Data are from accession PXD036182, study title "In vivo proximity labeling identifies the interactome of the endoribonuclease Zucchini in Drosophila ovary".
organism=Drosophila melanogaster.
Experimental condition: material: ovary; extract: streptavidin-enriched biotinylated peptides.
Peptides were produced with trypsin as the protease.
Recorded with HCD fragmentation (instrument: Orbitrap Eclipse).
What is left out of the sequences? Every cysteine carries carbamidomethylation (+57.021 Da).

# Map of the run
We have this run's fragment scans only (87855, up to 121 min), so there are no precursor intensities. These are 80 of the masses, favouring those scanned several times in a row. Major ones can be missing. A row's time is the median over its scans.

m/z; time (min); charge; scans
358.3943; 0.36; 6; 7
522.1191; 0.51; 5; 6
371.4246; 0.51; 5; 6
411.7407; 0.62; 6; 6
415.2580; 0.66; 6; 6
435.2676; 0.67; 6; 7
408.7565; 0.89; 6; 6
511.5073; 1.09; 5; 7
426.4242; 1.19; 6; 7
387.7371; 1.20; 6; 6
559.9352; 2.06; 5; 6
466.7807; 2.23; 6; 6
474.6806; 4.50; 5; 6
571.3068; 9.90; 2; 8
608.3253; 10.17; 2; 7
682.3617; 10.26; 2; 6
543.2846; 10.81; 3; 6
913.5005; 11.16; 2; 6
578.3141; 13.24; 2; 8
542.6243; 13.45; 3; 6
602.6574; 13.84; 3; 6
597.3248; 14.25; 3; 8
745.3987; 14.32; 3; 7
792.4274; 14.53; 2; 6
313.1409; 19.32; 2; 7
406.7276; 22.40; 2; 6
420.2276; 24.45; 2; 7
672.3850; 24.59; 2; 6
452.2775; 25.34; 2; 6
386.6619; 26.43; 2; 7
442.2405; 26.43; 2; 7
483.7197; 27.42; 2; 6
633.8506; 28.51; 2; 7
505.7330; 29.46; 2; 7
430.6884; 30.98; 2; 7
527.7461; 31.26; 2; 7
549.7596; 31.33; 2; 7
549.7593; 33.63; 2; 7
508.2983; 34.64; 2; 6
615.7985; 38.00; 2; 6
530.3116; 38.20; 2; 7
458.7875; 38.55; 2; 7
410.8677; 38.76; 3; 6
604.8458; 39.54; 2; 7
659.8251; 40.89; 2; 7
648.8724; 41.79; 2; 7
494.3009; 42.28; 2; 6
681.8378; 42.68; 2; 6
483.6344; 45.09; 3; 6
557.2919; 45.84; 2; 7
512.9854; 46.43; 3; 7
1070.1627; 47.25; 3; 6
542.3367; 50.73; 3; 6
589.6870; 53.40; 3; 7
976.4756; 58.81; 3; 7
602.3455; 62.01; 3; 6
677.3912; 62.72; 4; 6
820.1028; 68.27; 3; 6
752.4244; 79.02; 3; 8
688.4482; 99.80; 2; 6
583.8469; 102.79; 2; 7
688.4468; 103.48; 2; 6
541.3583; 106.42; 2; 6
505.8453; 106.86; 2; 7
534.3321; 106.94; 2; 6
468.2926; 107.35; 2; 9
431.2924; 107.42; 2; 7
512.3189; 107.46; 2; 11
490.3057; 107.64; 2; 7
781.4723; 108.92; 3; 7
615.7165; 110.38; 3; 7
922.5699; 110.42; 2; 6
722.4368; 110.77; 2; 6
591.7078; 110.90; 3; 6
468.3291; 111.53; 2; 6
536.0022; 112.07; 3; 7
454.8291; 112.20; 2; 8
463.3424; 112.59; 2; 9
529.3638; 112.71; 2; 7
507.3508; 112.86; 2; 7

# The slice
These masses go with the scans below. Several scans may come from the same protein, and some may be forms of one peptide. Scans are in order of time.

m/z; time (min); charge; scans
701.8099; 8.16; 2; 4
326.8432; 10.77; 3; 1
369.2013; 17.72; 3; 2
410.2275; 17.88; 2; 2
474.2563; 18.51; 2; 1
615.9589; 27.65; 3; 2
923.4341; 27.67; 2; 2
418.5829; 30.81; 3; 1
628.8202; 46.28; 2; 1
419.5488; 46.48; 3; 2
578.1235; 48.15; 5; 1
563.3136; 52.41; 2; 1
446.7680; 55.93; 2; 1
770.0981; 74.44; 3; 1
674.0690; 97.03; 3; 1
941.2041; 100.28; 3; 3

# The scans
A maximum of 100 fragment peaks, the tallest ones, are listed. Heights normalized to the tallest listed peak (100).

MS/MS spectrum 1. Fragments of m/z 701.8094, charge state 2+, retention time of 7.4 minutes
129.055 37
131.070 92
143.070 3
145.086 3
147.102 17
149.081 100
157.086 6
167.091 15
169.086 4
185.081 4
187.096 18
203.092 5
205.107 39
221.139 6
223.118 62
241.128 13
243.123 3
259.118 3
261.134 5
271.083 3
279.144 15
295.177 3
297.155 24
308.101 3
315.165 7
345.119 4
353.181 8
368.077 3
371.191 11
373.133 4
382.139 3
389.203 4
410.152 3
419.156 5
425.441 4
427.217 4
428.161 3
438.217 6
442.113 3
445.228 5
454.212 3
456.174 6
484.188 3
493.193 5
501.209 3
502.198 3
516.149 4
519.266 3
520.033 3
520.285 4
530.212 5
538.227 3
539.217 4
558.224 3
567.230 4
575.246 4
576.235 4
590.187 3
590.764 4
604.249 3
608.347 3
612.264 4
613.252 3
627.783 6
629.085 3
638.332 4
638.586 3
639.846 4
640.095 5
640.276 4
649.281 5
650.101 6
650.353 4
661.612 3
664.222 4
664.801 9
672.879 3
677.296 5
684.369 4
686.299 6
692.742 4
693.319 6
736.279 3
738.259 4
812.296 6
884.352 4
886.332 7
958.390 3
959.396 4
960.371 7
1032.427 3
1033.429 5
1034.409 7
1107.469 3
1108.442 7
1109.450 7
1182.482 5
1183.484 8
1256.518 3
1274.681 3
Peptide call: unidentified

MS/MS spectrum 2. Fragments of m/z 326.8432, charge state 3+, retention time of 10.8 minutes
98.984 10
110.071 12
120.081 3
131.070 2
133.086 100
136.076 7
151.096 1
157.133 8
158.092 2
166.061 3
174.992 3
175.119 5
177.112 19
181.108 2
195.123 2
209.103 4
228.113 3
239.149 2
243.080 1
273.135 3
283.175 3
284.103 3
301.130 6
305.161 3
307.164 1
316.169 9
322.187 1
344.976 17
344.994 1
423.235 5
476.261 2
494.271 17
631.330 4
Peptide call: AIYHATFR
Certainty: very strong, 99%
Other possibilities: none
Protein: Proteasome subunit beta (Prosbeta5, Q9NHX7)
Interpreted peaks: y1 = 175.119, y2 = 322.187, y3 = 423.235, y4 = 494.271, y5 = 631.330, y5++ = 316.169, y1-NH3 = 158.092, y2-NH3 = 305.161, y4-H2O = 476.261, y5-H2O++ = 307.164, a2 = 157.133, immonium H = 110.071, immonium F = 120.081, immonium Y = 136.076

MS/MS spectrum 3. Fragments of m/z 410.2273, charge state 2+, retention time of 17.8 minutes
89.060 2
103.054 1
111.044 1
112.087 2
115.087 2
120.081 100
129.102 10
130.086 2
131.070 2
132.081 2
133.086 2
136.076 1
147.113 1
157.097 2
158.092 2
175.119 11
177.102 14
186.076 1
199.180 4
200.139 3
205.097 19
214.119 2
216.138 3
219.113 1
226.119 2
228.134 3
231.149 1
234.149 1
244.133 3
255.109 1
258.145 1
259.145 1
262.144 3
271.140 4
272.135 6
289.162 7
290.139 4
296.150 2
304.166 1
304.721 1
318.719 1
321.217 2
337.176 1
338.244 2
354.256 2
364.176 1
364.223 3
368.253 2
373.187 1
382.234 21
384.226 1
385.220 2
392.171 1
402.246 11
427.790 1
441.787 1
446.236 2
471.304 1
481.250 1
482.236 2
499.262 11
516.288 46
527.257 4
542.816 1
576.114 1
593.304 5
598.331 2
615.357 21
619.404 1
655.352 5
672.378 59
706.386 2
Peptide call: FGVNLNR
Certainty: very strong, 99%
Other possibilities: none
Protein: Small ribosomal subunit protein uS17 (RpS11, Q0E9B6)
Interpreted peaks: y1 = 175.119, y2 = 289.162, y3 = 402.246, y4 = 516.288, y5 = 615.357, y6 = 672.378, b2 = 205.097, b3 = 304.166, y1-NH3 = 158.092, y2-NH3 = 272.135, y3-NH3 = 385.220, y4-NH3 = 499.262, y5-NH3 = 598.331, y6-NH3 = 655.352, a2 = 177.102, internal GV-CO = 129.102, internal GV = 157.097, internal NL-CO = 200.139, internal VN = 214.119, internal NL = 228.134, internal GVN = 271.140, internal GVNL = 384.226, immonium R-NH3 = 112.087, immonium F = 120.081

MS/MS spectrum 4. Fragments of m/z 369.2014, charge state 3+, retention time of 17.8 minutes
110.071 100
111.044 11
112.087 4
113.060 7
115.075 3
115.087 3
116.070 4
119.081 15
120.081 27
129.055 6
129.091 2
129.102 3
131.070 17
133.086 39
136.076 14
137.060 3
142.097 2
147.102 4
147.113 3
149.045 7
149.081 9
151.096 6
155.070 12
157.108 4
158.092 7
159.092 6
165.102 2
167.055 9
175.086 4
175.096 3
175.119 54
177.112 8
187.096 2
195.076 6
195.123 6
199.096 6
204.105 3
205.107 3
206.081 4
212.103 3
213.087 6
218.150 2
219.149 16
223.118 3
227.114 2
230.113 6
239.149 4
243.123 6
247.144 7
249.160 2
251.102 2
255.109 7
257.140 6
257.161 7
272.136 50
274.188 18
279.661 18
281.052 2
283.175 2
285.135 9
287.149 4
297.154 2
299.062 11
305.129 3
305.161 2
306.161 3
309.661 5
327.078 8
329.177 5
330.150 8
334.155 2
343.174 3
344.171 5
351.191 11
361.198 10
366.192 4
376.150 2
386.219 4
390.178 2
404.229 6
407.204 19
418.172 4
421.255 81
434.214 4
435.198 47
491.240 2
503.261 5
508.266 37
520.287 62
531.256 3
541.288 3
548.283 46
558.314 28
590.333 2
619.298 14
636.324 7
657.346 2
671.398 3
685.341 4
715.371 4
Peptide call: RDYLHFVR
Certainty: very strong, 99%
Other possibilities: none
Protein: Small ribosomal subunit protein uS17 (RpS11, Q0E9B6)
Interpreted peaks: y1 = 175.119, y2 = 274.188, y3 = 421.255, y4 = 558.314, y4++ = 279.661, y5 = 671.398, b2 = 272.136, b3 = 435.198, b4 = 548.283, b5 = 685.341, b5++ = 343.174, y1-H2O = 157.108, y1-NH3 = 158.092, y2-NH3 = 257.161, y3-NH3 = 404.229, y4-NH3 = 541.288, b2-NH3 = 255.109, b3-NH3 = 418.172, b4-NH3 = 531.256, a3 = 407.204, a4 = 520.287, a5 = 657.346, internal FV-CO = 219.149, internal FV = 247.144, internal HF-CO = 257.140, internal HF = 285.135, immonium H = 110.071, immonium R-NH3 = 112.087, immonium F = 120.081, immonium Y = 136.076

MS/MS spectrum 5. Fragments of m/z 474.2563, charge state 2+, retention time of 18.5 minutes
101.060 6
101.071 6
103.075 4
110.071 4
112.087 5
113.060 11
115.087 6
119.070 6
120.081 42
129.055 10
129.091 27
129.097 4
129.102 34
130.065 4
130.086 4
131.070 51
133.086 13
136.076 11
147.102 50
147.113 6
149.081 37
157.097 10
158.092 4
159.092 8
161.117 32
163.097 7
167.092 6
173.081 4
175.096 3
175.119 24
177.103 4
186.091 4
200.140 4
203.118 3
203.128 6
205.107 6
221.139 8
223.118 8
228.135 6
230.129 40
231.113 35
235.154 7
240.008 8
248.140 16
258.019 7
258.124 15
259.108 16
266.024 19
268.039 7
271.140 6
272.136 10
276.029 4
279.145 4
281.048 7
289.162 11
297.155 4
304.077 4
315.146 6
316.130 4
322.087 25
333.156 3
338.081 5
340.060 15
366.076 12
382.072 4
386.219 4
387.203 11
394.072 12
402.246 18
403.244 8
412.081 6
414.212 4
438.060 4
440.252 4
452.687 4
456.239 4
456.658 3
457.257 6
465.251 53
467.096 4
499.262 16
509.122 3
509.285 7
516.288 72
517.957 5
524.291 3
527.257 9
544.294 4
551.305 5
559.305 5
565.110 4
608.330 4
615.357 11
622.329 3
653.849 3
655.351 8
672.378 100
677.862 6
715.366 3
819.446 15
Against scan 3, this peptide measures about 128.06 Da heavier. The peaks in common include that scan's y1, y2, y3, y4, y5 and y6. Shifted by that mass: that scan's b2 to 333.156 (b3 here).
Peptide call: QFGVNLNR
Certainty: very strong, 99%
Other possibilities: none
Protein: Small ribosomal subunit protein uS17 (RpS11, Q0E9B6)
Interpreted peaks: y1 = 175.119, y2 = 289.162, y3 = 402.246, y4 = 516.288, y5 = 615.357, y6 = 672.378, y7 = 819.446, b3 = 333.156, y1-NH3 = 158.092, y2-NH3 = 272.136, y4-NH3 = 499.262, y6-NH3 = 655.351, b2-H2O = 258.124, b2-NH3 = 259.108, b3-H2O = 315.146, b3-NH3 = 316.130, b4-H2O = 414.212, a1 = 101.071, a2 = 248.140, p-H2O++ = 465.251, internal GVN = 271.140, immonium R-NH3 = 112.087, immonium F = 120.081

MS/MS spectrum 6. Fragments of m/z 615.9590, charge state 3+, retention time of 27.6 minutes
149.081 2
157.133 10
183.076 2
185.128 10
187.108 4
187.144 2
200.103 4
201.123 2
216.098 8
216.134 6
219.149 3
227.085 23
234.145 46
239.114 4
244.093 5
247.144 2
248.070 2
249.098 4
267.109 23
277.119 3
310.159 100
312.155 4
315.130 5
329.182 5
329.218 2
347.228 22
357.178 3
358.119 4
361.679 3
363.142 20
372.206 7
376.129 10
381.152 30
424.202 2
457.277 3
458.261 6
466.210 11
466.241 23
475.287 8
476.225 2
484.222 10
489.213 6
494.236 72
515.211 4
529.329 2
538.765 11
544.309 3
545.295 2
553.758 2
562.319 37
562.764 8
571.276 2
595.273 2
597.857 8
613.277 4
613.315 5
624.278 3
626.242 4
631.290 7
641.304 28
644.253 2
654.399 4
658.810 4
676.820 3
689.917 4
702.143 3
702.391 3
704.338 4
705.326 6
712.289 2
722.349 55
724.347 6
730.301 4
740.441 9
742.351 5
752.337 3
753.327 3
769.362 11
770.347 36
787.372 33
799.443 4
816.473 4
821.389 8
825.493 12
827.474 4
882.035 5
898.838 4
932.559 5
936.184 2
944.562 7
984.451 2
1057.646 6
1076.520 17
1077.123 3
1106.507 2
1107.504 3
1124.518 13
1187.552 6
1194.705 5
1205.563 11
Peptide call: HENIFEK[Biotin]CSQLSK
Certainty: strong, 90%
Other possibilities: none
Protein: Isoleucine--tRNA ligase, cytoplasmic (IleRS, Q8MSW0)
Interpreted peaks: y2 = 234.145, y3 = 347.228, y4 = 475.287, y5 = 562.319, y6 = 722.349, y6++ = 361.679, y7 = 1076.520, y7++ = 538.765, y8 = 1205.563, y9++ = 676.820, b2 = 267.109, b3 = 381.152, b4 = 494.236, b5 = 641.304, b6 = 770.347, b7 = 1124.518, b7++ = 562.764, y2-H2O = 216.134, y3-H2O = 329.218, y4-H2O = 457.277, y4-NH3 = 458.261, y5-H2O = 544.309, y5-NH3 = 545.295, y6-H2O = 704.338, y6-NH3 = 705.326, y8-H2O = 1187.552, b2-H2O = 249.098, b3-H2O = 363.142, b4-H2O = 476.225, b5-NH3 = 624.278, b6-H2O = 752.337, b6-NH3 = 753.327, b7-H2O = 1106.507, b7-H2O++ = 553.758, a2 = 239.114, a4 = 466.241, a6 = 742.351, internal LS = 201.123, internal SQ = 216.098, internal EN = 244.093, internal CS = 248.070, internal FE = 277.119, internal SQL = 329.182, internal ENI = 357.178, internal CSQ-H2O = 358.119, internal CSQ = 376.129, internal EK[Biotin]-H2O = 466.210, internal EK[Biotin] = 484.222, internal CSQL = 489.213, internal K[Biotin]C = 515.211, internal FEK[Biotin]-H2O = 613.277, internal EK[Biotin]C-H2O = 626.242, internal FEK[Biotin] = 631.290, internal EK[Biotin]C = 644.253, internal K[Biotin]CSQ = 730.301, b7-H2O isotope = 1107.504

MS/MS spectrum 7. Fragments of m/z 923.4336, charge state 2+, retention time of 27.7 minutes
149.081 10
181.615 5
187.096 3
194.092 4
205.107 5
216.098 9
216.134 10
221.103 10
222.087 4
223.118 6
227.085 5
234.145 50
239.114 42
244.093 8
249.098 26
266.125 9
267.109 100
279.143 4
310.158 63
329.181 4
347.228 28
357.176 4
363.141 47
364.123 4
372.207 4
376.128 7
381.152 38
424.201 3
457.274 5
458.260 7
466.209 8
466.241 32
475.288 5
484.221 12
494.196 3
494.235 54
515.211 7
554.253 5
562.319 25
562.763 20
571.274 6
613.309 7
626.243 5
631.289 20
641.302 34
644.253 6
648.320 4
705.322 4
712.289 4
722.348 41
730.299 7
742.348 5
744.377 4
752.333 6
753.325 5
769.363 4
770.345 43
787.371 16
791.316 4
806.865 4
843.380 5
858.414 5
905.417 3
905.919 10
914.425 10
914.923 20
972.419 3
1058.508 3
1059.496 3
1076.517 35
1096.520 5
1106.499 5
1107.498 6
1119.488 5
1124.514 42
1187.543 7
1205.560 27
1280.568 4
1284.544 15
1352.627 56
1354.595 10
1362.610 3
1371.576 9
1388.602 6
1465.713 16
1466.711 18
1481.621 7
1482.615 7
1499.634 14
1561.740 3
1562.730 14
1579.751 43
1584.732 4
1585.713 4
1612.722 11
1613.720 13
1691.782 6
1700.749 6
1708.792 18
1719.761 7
The same neutral mass as scan 6, in a different charge state and at about the same time. Recurring here: that scan's b7++, y2, y3, y4, y5, y6, y7 and y8.
Peptide call: HENIFEK[Biotin]CSQLSK
Certainty: strong, 90%
Other possibilities: none
Protein: Isoleucine--tRNA ligase, cytoplasmic (IleRS, Q8MSW0)
Interpreted peaks: y2 = 234.145, y3 = 347.228, y4 = 475.288, y5 = 562.319, y6 = 722.348, y7 = 1076.517, y8 = 1205.560, y9 = 1352.627, y10 = 1465.713, y11 = 1579.751, y12 = 1708.792, b2 = 267.109, b3 = 381.152, b4 = 494.235, b5 = 641.302, b6 = 770.345, b7 = 1124.514, b7++ = 562.763, b8 = 1284.544, b9 = 1371.576, b10 = 1499.634, b11 = 1612.722, b11++ = 806.865, y2-H2O = 216.134, y4-H2O = 457.274, y4-NH3 = 458.260, y6-NH3 = 705.322, y7-H2O = 1058.508, y7-NH3 = 1059.496, y8-H2O = 1187.543, y11-H2O = 1561.740, y11-NH3 = 1562.730, y12-NH3 = 1691.782, b2-H2O = 249.098, b3-H2O = 363.141, b3-NH3 = 364.123, b6-H2O = 752.333, b6-NH3 = 753.325, b7-H2O = 1106.499, b7-NH3 = 1107.498, b7-NH3++ = 554.253, b10-H2O = 1481.621, b10-NH3 = 1482.615, a2 = 239.114, a4 = 466.241, a5 = 613.309, a6 = 742.348, a7 = 1096.520, a11 = 1584.732, p-H2O++ = 914.425, p-NH3++ = 914.923, internal SQ = 216.098, internal EN = 244.093, internal SQL = 329.181, internal ENI = 357.176, internal CSQ = 376.128, internal EK[Biotin]-H2O = 466.209, internal EK[Biotin] = 484.221, internal K[Biotin]C = 515.211, internal EK[Biotin]C-H2O = 626.243, internal FEK[Biotin] = 631.289, internal EK[Biotin]C = 644.253, internal K[Biotin]CSQ = 730.299, internal IFEK[Biotin] = 744.377, internal FEK[Biotin]C = 791.316, y10 isotope = 1466.711, b11 isotope = 1613.720

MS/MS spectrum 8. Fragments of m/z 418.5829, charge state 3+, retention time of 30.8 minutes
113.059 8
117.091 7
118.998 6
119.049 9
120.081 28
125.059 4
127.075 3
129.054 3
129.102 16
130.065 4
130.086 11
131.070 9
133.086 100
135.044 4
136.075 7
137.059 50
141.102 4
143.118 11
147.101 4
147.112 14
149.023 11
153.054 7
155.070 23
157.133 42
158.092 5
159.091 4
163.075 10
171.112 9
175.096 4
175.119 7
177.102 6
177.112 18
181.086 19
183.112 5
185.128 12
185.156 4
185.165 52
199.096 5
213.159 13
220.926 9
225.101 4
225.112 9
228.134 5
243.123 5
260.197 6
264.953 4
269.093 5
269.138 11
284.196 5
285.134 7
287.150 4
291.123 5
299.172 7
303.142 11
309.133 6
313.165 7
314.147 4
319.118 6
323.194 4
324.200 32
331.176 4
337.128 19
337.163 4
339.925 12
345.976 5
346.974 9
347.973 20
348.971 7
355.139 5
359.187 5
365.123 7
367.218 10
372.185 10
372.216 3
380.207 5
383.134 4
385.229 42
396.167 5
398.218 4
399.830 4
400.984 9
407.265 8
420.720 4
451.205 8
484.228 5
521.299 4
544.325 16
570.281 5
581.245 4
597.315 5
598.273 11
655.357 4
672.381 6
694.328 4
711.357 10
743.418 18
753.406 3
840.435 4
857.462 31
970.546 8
Peptide call: IVALNAQHFLK
Certainty: very strong, 99%
Other possibilities: none
Protein: rRNA 2'-O-methyltransferase fibrillarin (Fib, Q9W1V3)
Interpreted peaks: y1 = 147.112, y2 = 260.197, y3 = 407.265, y4 = 544.325, y5 = 672.381, y6 = 743.418, y6++ = 372.216, y7 = 857.462, y8 = 970.546, y9++ = 521.299, b2 = 213.159, b3 = 284.196, y1-H2O = 129.102, y1-NH3 = 130.086, y5-NH3 = 655.357, y7-NH3 = 840.435, y7-NH3++ = 420.720, a2 = 185.165, internal ALN = 299.172, internal NAQ = 314.147, internal AQH = 337.163, internal HFL = 398.218, internal NAQH = 451.205, internal AQHF = 484.228, immonium F = 120.081

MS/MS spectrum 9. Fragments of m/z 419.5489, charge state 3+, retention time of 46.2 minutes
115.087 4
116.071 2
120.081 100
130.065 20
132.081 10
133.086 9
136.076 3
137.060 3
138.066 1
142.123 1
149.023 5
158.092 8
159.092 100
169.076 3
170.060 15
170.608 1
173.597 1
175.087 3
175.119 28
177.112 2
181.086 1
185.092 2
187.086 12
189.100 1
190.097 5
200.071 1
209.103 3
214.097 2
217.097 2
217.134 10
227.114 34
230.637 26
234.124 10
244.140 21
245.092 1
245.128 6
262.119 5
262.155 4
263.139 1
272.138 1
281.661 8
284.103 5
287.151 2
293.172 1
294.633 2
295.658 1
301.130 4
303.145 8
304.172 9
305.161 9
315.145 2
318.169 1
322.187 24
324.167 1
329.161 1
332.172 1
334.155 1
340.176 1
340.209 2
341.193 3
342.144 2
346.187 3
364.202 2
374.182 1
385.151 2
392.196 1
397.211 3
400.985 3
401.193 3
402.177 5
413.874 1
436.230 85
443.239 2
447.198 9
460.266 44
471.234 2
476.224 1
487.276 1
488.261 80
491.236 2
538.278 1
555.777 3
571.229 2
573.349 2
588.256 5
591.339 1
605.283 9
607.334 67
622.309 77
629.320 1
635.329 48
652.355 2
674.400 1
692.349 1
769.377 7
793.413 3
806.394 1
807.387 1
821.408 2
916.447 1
Peptide call: SRPFFWNFR
Certainty: very strong, 99%
Other possibilities: none
Protein: LD41958p (Wdfy2, Q9VKW1)
Interpreted peaks: y1 = 175.119, y2 = 322.187, y3 = 436.230, y4 = 622.309, y5 = 769.377, y6 = 916.447, b2 = 244.140, b3 = 341.193, b4 = 488.261, b5 = 635.329, b5++ = 318.169, b6 = 821.408, y1-NH3 = 158.092, y2-NH3 = 305.161, y4-NH3 = 605.283, y4-NH3++ = 303.145, b2-NH3 = 227.114, b3-NH3 = 324.167, b4-NH3 = 471.234, a4 = 460.266, a5 = 607.334, a6 = 793.413, p-NH3+++ = 413.874, internal PF-CO = 217.134, internal NF-CO = 234.124, internal PF = 245.128, internal NF = 262.119, internal WN = 301.130, internal FW = 334.155, internal PFF = 392.196, immonium F = 120.081, immonium W = 159.092

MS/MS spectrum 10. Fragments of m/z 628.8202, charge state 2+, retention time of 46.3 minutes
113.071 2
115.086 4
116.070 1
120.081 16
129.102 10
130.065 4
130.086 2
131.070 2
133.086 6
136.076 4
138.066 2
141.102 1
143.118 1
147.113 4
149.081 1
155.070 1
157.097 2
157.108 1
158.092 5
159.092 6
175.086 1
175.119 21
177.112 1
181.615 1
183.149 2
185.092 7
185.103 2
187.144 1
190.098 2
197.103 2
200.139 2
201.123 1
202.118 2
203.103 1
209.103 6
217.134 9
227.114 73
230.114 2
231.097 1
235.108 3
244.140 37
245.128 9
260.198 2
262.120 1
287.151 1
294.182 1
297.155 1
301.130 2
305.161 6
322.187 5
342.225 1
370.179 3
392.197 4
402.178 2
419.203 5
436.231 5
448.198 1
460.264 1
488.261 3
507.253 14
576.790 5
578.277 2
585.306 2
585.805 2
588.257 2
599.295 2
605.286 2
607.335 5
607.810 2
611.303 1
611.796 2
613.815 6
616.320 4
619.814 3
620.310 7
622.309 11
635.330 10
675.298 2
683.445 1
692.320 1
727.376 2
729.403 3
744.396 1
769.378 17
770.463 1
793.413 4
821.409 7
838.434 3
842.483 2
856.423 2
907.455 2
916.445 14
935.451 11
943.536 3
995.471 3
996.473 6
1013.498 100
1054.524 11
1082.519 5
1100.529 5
Same neutral mass as scan 9, at another charge and at about the same time. The peaks in common include scan 9's b5, b6, y1, y2, y3, y4, y5 and y6.
Peptide call: SRPFFWNFR
Certainty: very strong, 99%
Other possibilities: none
Protein: LD41958p (Wdfy2, Q9VKW1)
Interpreted peaks: y1 = 175.119, y2 = 322.187, y3 = 436.231, y4 = 622.309, y5 = 769.378, y6 = 916.445, y7 = 1013.498, y7++ = 507.253, y8++ = 585.306, b2 = 244.140, b4 = 488.261, b5 = 635.330, b6 = 821.409, b7 = 935.451, b8 = 1082.519, y1-H2O = 157.108, y1-NH3 = 158.092, y2-NH3 = 305.161, y3-NH3 = 419.203, y4-NH3 = 605.286, y7-NH3 = 996.473, y8-NH3++ = 576.790, b2-NH3 = 227.114, a4 = 460.264, a5 = 607.335, a6 = 793.413, a7 = 907.455, a8 = 1054.524, p-H2O++ = 619.814, p-NH3++ = 620.310, internal PF-CO = 217.134, internal PF = 245.128, internal NF = 262.120, internal WN = 301.130, internal PFF = 392.197, internal FWN = 448.198, internal PFFW = 578.277, internal PFFWN = 692.320, immonium F = 120.081, immonium W = 159.092, y8++ isotope = 585.805

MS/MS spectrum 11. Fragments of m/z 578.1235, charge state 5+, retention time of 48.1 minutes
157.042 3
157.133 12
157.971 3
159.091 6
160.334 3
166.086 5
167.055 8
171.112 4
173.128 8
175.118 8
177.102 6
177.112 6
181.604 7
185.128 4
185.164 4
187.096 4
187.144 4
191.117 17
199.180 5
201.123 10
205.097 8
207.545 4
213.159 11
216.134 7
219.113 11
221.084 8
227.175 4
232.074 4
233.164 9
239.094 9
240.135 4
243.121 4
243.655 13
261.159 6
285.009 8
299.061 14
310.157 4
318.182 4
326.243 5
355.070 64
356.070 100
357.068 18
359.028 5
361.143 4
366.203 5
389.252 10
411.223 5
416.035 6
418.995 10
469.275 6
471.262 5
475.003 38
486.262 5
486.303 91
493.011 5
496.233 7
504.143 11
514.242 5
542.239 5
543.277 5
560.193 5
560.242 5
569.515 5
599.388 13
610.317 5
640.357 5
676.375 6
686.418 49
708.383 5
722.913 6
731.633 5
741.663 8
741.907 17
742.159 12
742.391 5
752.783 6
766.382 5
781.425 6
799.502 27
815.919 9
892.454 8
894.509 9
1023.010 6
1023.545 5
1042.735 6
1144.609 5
Peptide call: FGNSSKASLFLQHNVSKEIISLPTLR
Certainty: strong, 90%
Other possibilities: none
Protein: Isoleucine--tRNA ligase, cytoplasmic (IleRS, Q8MSW0)
Interpreted peaks: y1 = 175.118, y3 = 389.252, y4 = 486.303, y4++ = 243.655, y5 = 599.388, y6 = 686.418, y7 = 799.502, b2 = 205.097, b9 = 892.454, b14++ = 766.382, b15++ = 815.919, b21++ = 1144.609, y4-NH3 = 469.275, a2 = 177.102

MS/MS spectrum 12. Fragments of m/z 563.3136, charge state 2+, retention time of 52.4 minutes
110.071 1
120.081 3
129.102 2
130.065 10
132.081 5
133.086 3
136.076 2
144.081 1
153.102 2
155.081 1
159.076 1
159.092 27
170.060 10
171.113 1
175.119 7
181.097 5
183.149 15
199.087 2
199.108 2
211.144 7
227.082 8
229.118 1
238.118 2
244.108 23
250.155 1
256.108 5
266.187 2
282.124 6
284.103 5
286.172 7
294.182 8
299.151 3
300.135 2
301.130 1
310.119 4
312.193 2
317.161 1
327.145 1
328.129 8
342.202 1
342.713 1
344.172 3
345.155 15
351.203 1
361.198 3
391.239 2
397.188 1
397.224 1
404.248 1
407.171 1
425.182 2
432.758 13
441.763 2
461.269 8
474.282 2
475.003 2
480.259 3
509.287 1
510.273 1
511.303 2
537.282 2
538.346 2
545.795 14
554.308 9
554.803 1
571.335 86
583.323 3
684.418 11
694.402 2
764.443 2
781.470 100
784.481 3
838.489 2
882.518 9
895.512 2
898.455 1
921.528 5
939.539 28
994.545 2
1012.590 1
Peptide call: WGTPIPIWR
Certainty: very strong, 99%
Other possibilities: none
Protein: Isoleucine--tRNA ligase, cytoplasmic (IleRS, Q8MSW0)
Interpreted peaks: y1 = 175.119, y2 = 361.198, y3 = 474.282, y4 = 571.335, y4++ = 286.172, y5 = 684.418, y5++ = 342.713, y6 = 781.470, y6++ = 391.239, y7 = 882.518, y7++ = 441.763, y8 = 939.539, b2 = 244.108, b3 = 345.155, y2-NH3 = 344.172, y6-NH3 = 764.443, y7-H2O++ = 432.758, y8-H2O = 921.528, y8-H2O++ = 461.269, b3-H2O = 327.145, b5-H2O = 537.282, a3 = 317.161, p-H2O++ = 554.308, p-NH3++ = 554.803, internal GT = 159.076, internal TP-CO = 171.113, internal TP-H2O = 181.097, internal PI-CO = 183.149, internal TP = 199.108, internal PI = 211.144, internal TPI-H2O = 294.182, internal TPI = 312.193, internal PIW = 397.224, immonium W = 159.092

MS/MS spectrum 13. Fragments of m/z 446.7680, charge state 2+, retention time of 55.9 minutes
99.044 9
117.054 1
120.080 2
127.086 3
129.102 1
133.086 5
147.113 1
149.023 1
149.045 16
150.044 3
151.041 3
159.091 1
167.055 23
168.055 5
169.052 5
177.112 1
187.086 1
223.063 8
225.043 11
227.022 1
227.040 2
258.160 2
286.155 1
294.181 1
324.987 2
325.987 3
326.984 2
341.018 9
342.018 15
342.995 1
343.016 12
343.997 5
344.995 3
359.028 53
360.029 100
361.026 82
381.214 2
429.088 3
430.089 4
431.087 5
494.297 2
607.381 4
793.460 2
Peptide call: VWILSFK
Certainty: strong, 90%
Other possibilities: none
Protein: Isoleucine--tRNA ligase, cytoplasmic (IleRS, Q8MSW0)
Interpreted peaks: y1 = 147.113, y2 = 294.181, y3 = 381.214, y4 = 494.297, y5 = 607.381, y6 = 793.460, b2 = 286.155, y1-H2O = 129.102, a2 = 258.160, immonium F = 120.080, immonium W = 159.091

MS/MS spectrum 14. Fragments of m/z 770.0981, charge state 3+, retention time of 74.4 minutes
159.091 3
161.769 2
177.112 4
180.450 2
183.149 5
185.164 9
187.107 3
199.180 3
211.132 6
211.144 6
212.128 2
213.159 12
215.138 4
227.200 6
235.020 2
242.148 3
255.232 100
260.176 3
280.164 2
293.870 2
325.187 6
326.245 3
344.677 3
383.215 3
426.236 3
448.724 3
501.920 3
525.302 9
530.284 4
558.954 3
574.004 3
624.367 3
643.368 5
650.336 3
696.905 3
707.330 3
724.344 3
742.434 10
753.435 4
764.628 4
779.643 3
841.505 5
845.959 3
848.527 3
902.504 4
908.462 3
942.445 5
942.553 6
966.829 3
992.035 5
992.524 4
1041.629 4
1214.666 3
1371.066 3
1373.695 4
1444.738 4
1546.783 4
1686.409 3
Peptide call: IVLPINLTACGDVTVVLFHAR
Certainty: very strong, 99%
Other possibilities: none
Protein: Cyclin-G-associated kinase (aux, Q9VMY8)
Interpreted peaks: y3 = 383.215, y4 = 530.284, y5 = 643.368, y6 = 742.434, y7 = 841.505, y8 = 942.553, y9 = 1041.629, y12 = 1373.695, y13 = 1444.738, y18++ = 992.035, b2 = 213.159, b3 = 326.245, a2 = 185.164, internal PIN = 325.187

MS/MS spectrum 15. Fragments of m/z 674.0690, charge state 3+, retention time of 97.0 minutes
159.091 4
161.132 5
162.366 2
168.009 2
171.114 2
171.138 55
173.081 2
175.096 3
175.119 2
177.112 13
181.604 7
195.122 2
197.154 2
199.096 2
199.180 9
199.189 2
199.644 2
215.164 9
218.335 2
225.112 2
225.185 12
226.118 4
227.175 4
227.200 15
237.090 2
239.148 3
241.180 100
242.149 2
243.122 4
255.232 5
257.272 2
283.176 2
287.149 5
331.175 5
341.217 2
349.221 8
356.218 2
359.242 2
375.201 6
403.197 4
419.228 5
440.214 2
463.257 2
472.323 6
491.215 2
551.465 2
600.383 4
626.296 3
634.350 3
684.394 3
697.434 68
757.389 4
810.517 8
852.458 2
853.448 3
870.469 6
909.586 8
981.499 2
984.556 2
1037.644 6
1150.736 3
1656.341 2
Peptide call: LIEINTWLQVIPQLIAR
Certainty: very strong, 99%
Other possibilities: none
Protein: Serine/threonine-protein kinase mTor (mTor, Q9VK45)
Interpreted peaks: y1 = 175.119, y3 = 359.242, y4 = 472.323, y5 = 600.383, y6 = 697.434, y6++ = 349.221, y7 = 810.517, y8 = 909.586, y9 = 1037.644, y10 = 1150.736, b2 = 227.175, b3 = 356.218, b6 = 684.394, b7 = 870.469, b7-H2O = 852.458, b7-NH3 = 853.448, a2 = 199.180, internal LQV = 341.217, immonium W = 159.091

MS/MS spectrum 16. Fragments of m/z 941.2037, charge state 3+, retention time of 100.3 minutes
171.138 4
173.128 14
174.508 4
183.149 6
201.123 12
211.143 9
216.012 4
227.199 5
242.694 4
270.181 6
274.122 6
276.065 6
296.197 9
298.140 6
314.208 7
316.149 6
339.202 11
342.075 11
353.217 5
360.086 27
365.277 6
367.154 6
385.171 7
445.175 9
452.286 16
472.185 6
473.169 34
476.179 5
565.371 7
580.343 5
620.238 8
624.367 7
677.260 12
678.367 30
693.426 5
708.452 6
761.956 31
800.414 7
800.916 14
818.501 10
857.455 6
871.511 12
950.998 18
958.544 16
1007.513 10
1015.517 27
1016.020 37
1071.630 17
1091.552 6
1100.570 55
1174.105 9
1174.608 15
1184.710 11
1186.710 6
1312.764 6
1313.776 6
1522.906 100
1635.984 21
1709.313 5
Peptide call: TVDCLQGVLTVIPLQLLSYHIAVLR
Certainty: strong, 90%
Other possibilities: none
Protein: glutamine--fructose-6-phosphate transaminase (isomerizing) (Gfat2, Q9VAW3)
Interpreted peaks: y6 = 708.452, y7 = 871.511, y8 = 958.544, y9 = 1071.630, y10 = 1184.710, y11 = 1312.764, y13 = 1522.906, y13++ = 761.956, y14 = 1635.984, y14++ = 818.501, b2 = 201.123, b3 = 316.149, b4 = 476.179, b3-H2O = 298.140, a2 = 173.128, internal GVL = 270.181, internal VLT-H2O = 296.197, internal VLT = 314.208, internal PLQ = 339.202, internal IPLQ = 452.286, internal PLQLL = 565.371, y11 isotope = 1313.776

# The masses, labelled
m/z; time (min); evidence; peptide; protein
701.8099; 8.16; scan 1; not assigned; -
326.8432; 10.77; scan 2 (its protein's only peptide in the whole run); AIYHATFR; Prosbeta5 (rests on one peptide)
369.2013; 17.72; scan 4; RDYLHFVR; RpS11
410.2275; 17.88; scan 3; FGVNLNR; RpS11
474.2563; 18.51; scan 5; QFGVNLNR; RpS11
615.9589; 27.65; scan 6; HENIFEK[Biotin]CSQLSK; IleRS
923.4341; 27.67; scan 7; HENIFEK[Biotin]CSQLSK; IleRS
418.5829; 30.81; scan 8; IVALNAQHFLK; Fib
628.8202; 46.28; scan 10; SRPFFWNFR; Wdfy2
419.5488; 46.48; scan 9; SRPFFWNFR; Wdfy2
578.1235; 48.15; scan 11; FGNSSKASLFLQHNVSKEIISLPTLR; IleRS
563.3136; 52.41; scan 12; WGTPIPIWR; IleRS
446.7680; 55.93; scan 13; VWILSFK; IleRS
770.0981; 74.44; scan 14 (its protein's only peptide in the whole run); IVLPINLTACGDVTVVLFHAR; aux (rests on one peptide)
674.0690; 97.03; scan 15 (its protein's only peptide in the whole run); LIEINTWLQVIPQLIAR; mTor (rests on one peptide)
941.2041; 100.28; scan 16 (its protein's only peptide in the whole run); TVDCLQGVLTVIPLQLLSYHIAVLR; Gfat2 (rests on one peptide)

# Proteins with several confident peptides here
- Scans 3, 4 and 5: 3 peptides of Small ribosomal subunit protein uS17 (RpS11, Q0E9B6). These scans cover residues 12-19 and 87-94 of its 155 residues.
- Scans 6, 7, 11, 12 and 13: 4 peptides of Isoleucine--tRNA ligase, cytoplasmic (IleRS, Q8MSW0). These scans cover residues 32-44, 472-480, 710-716 and 1119-1144 of its 1229 residues.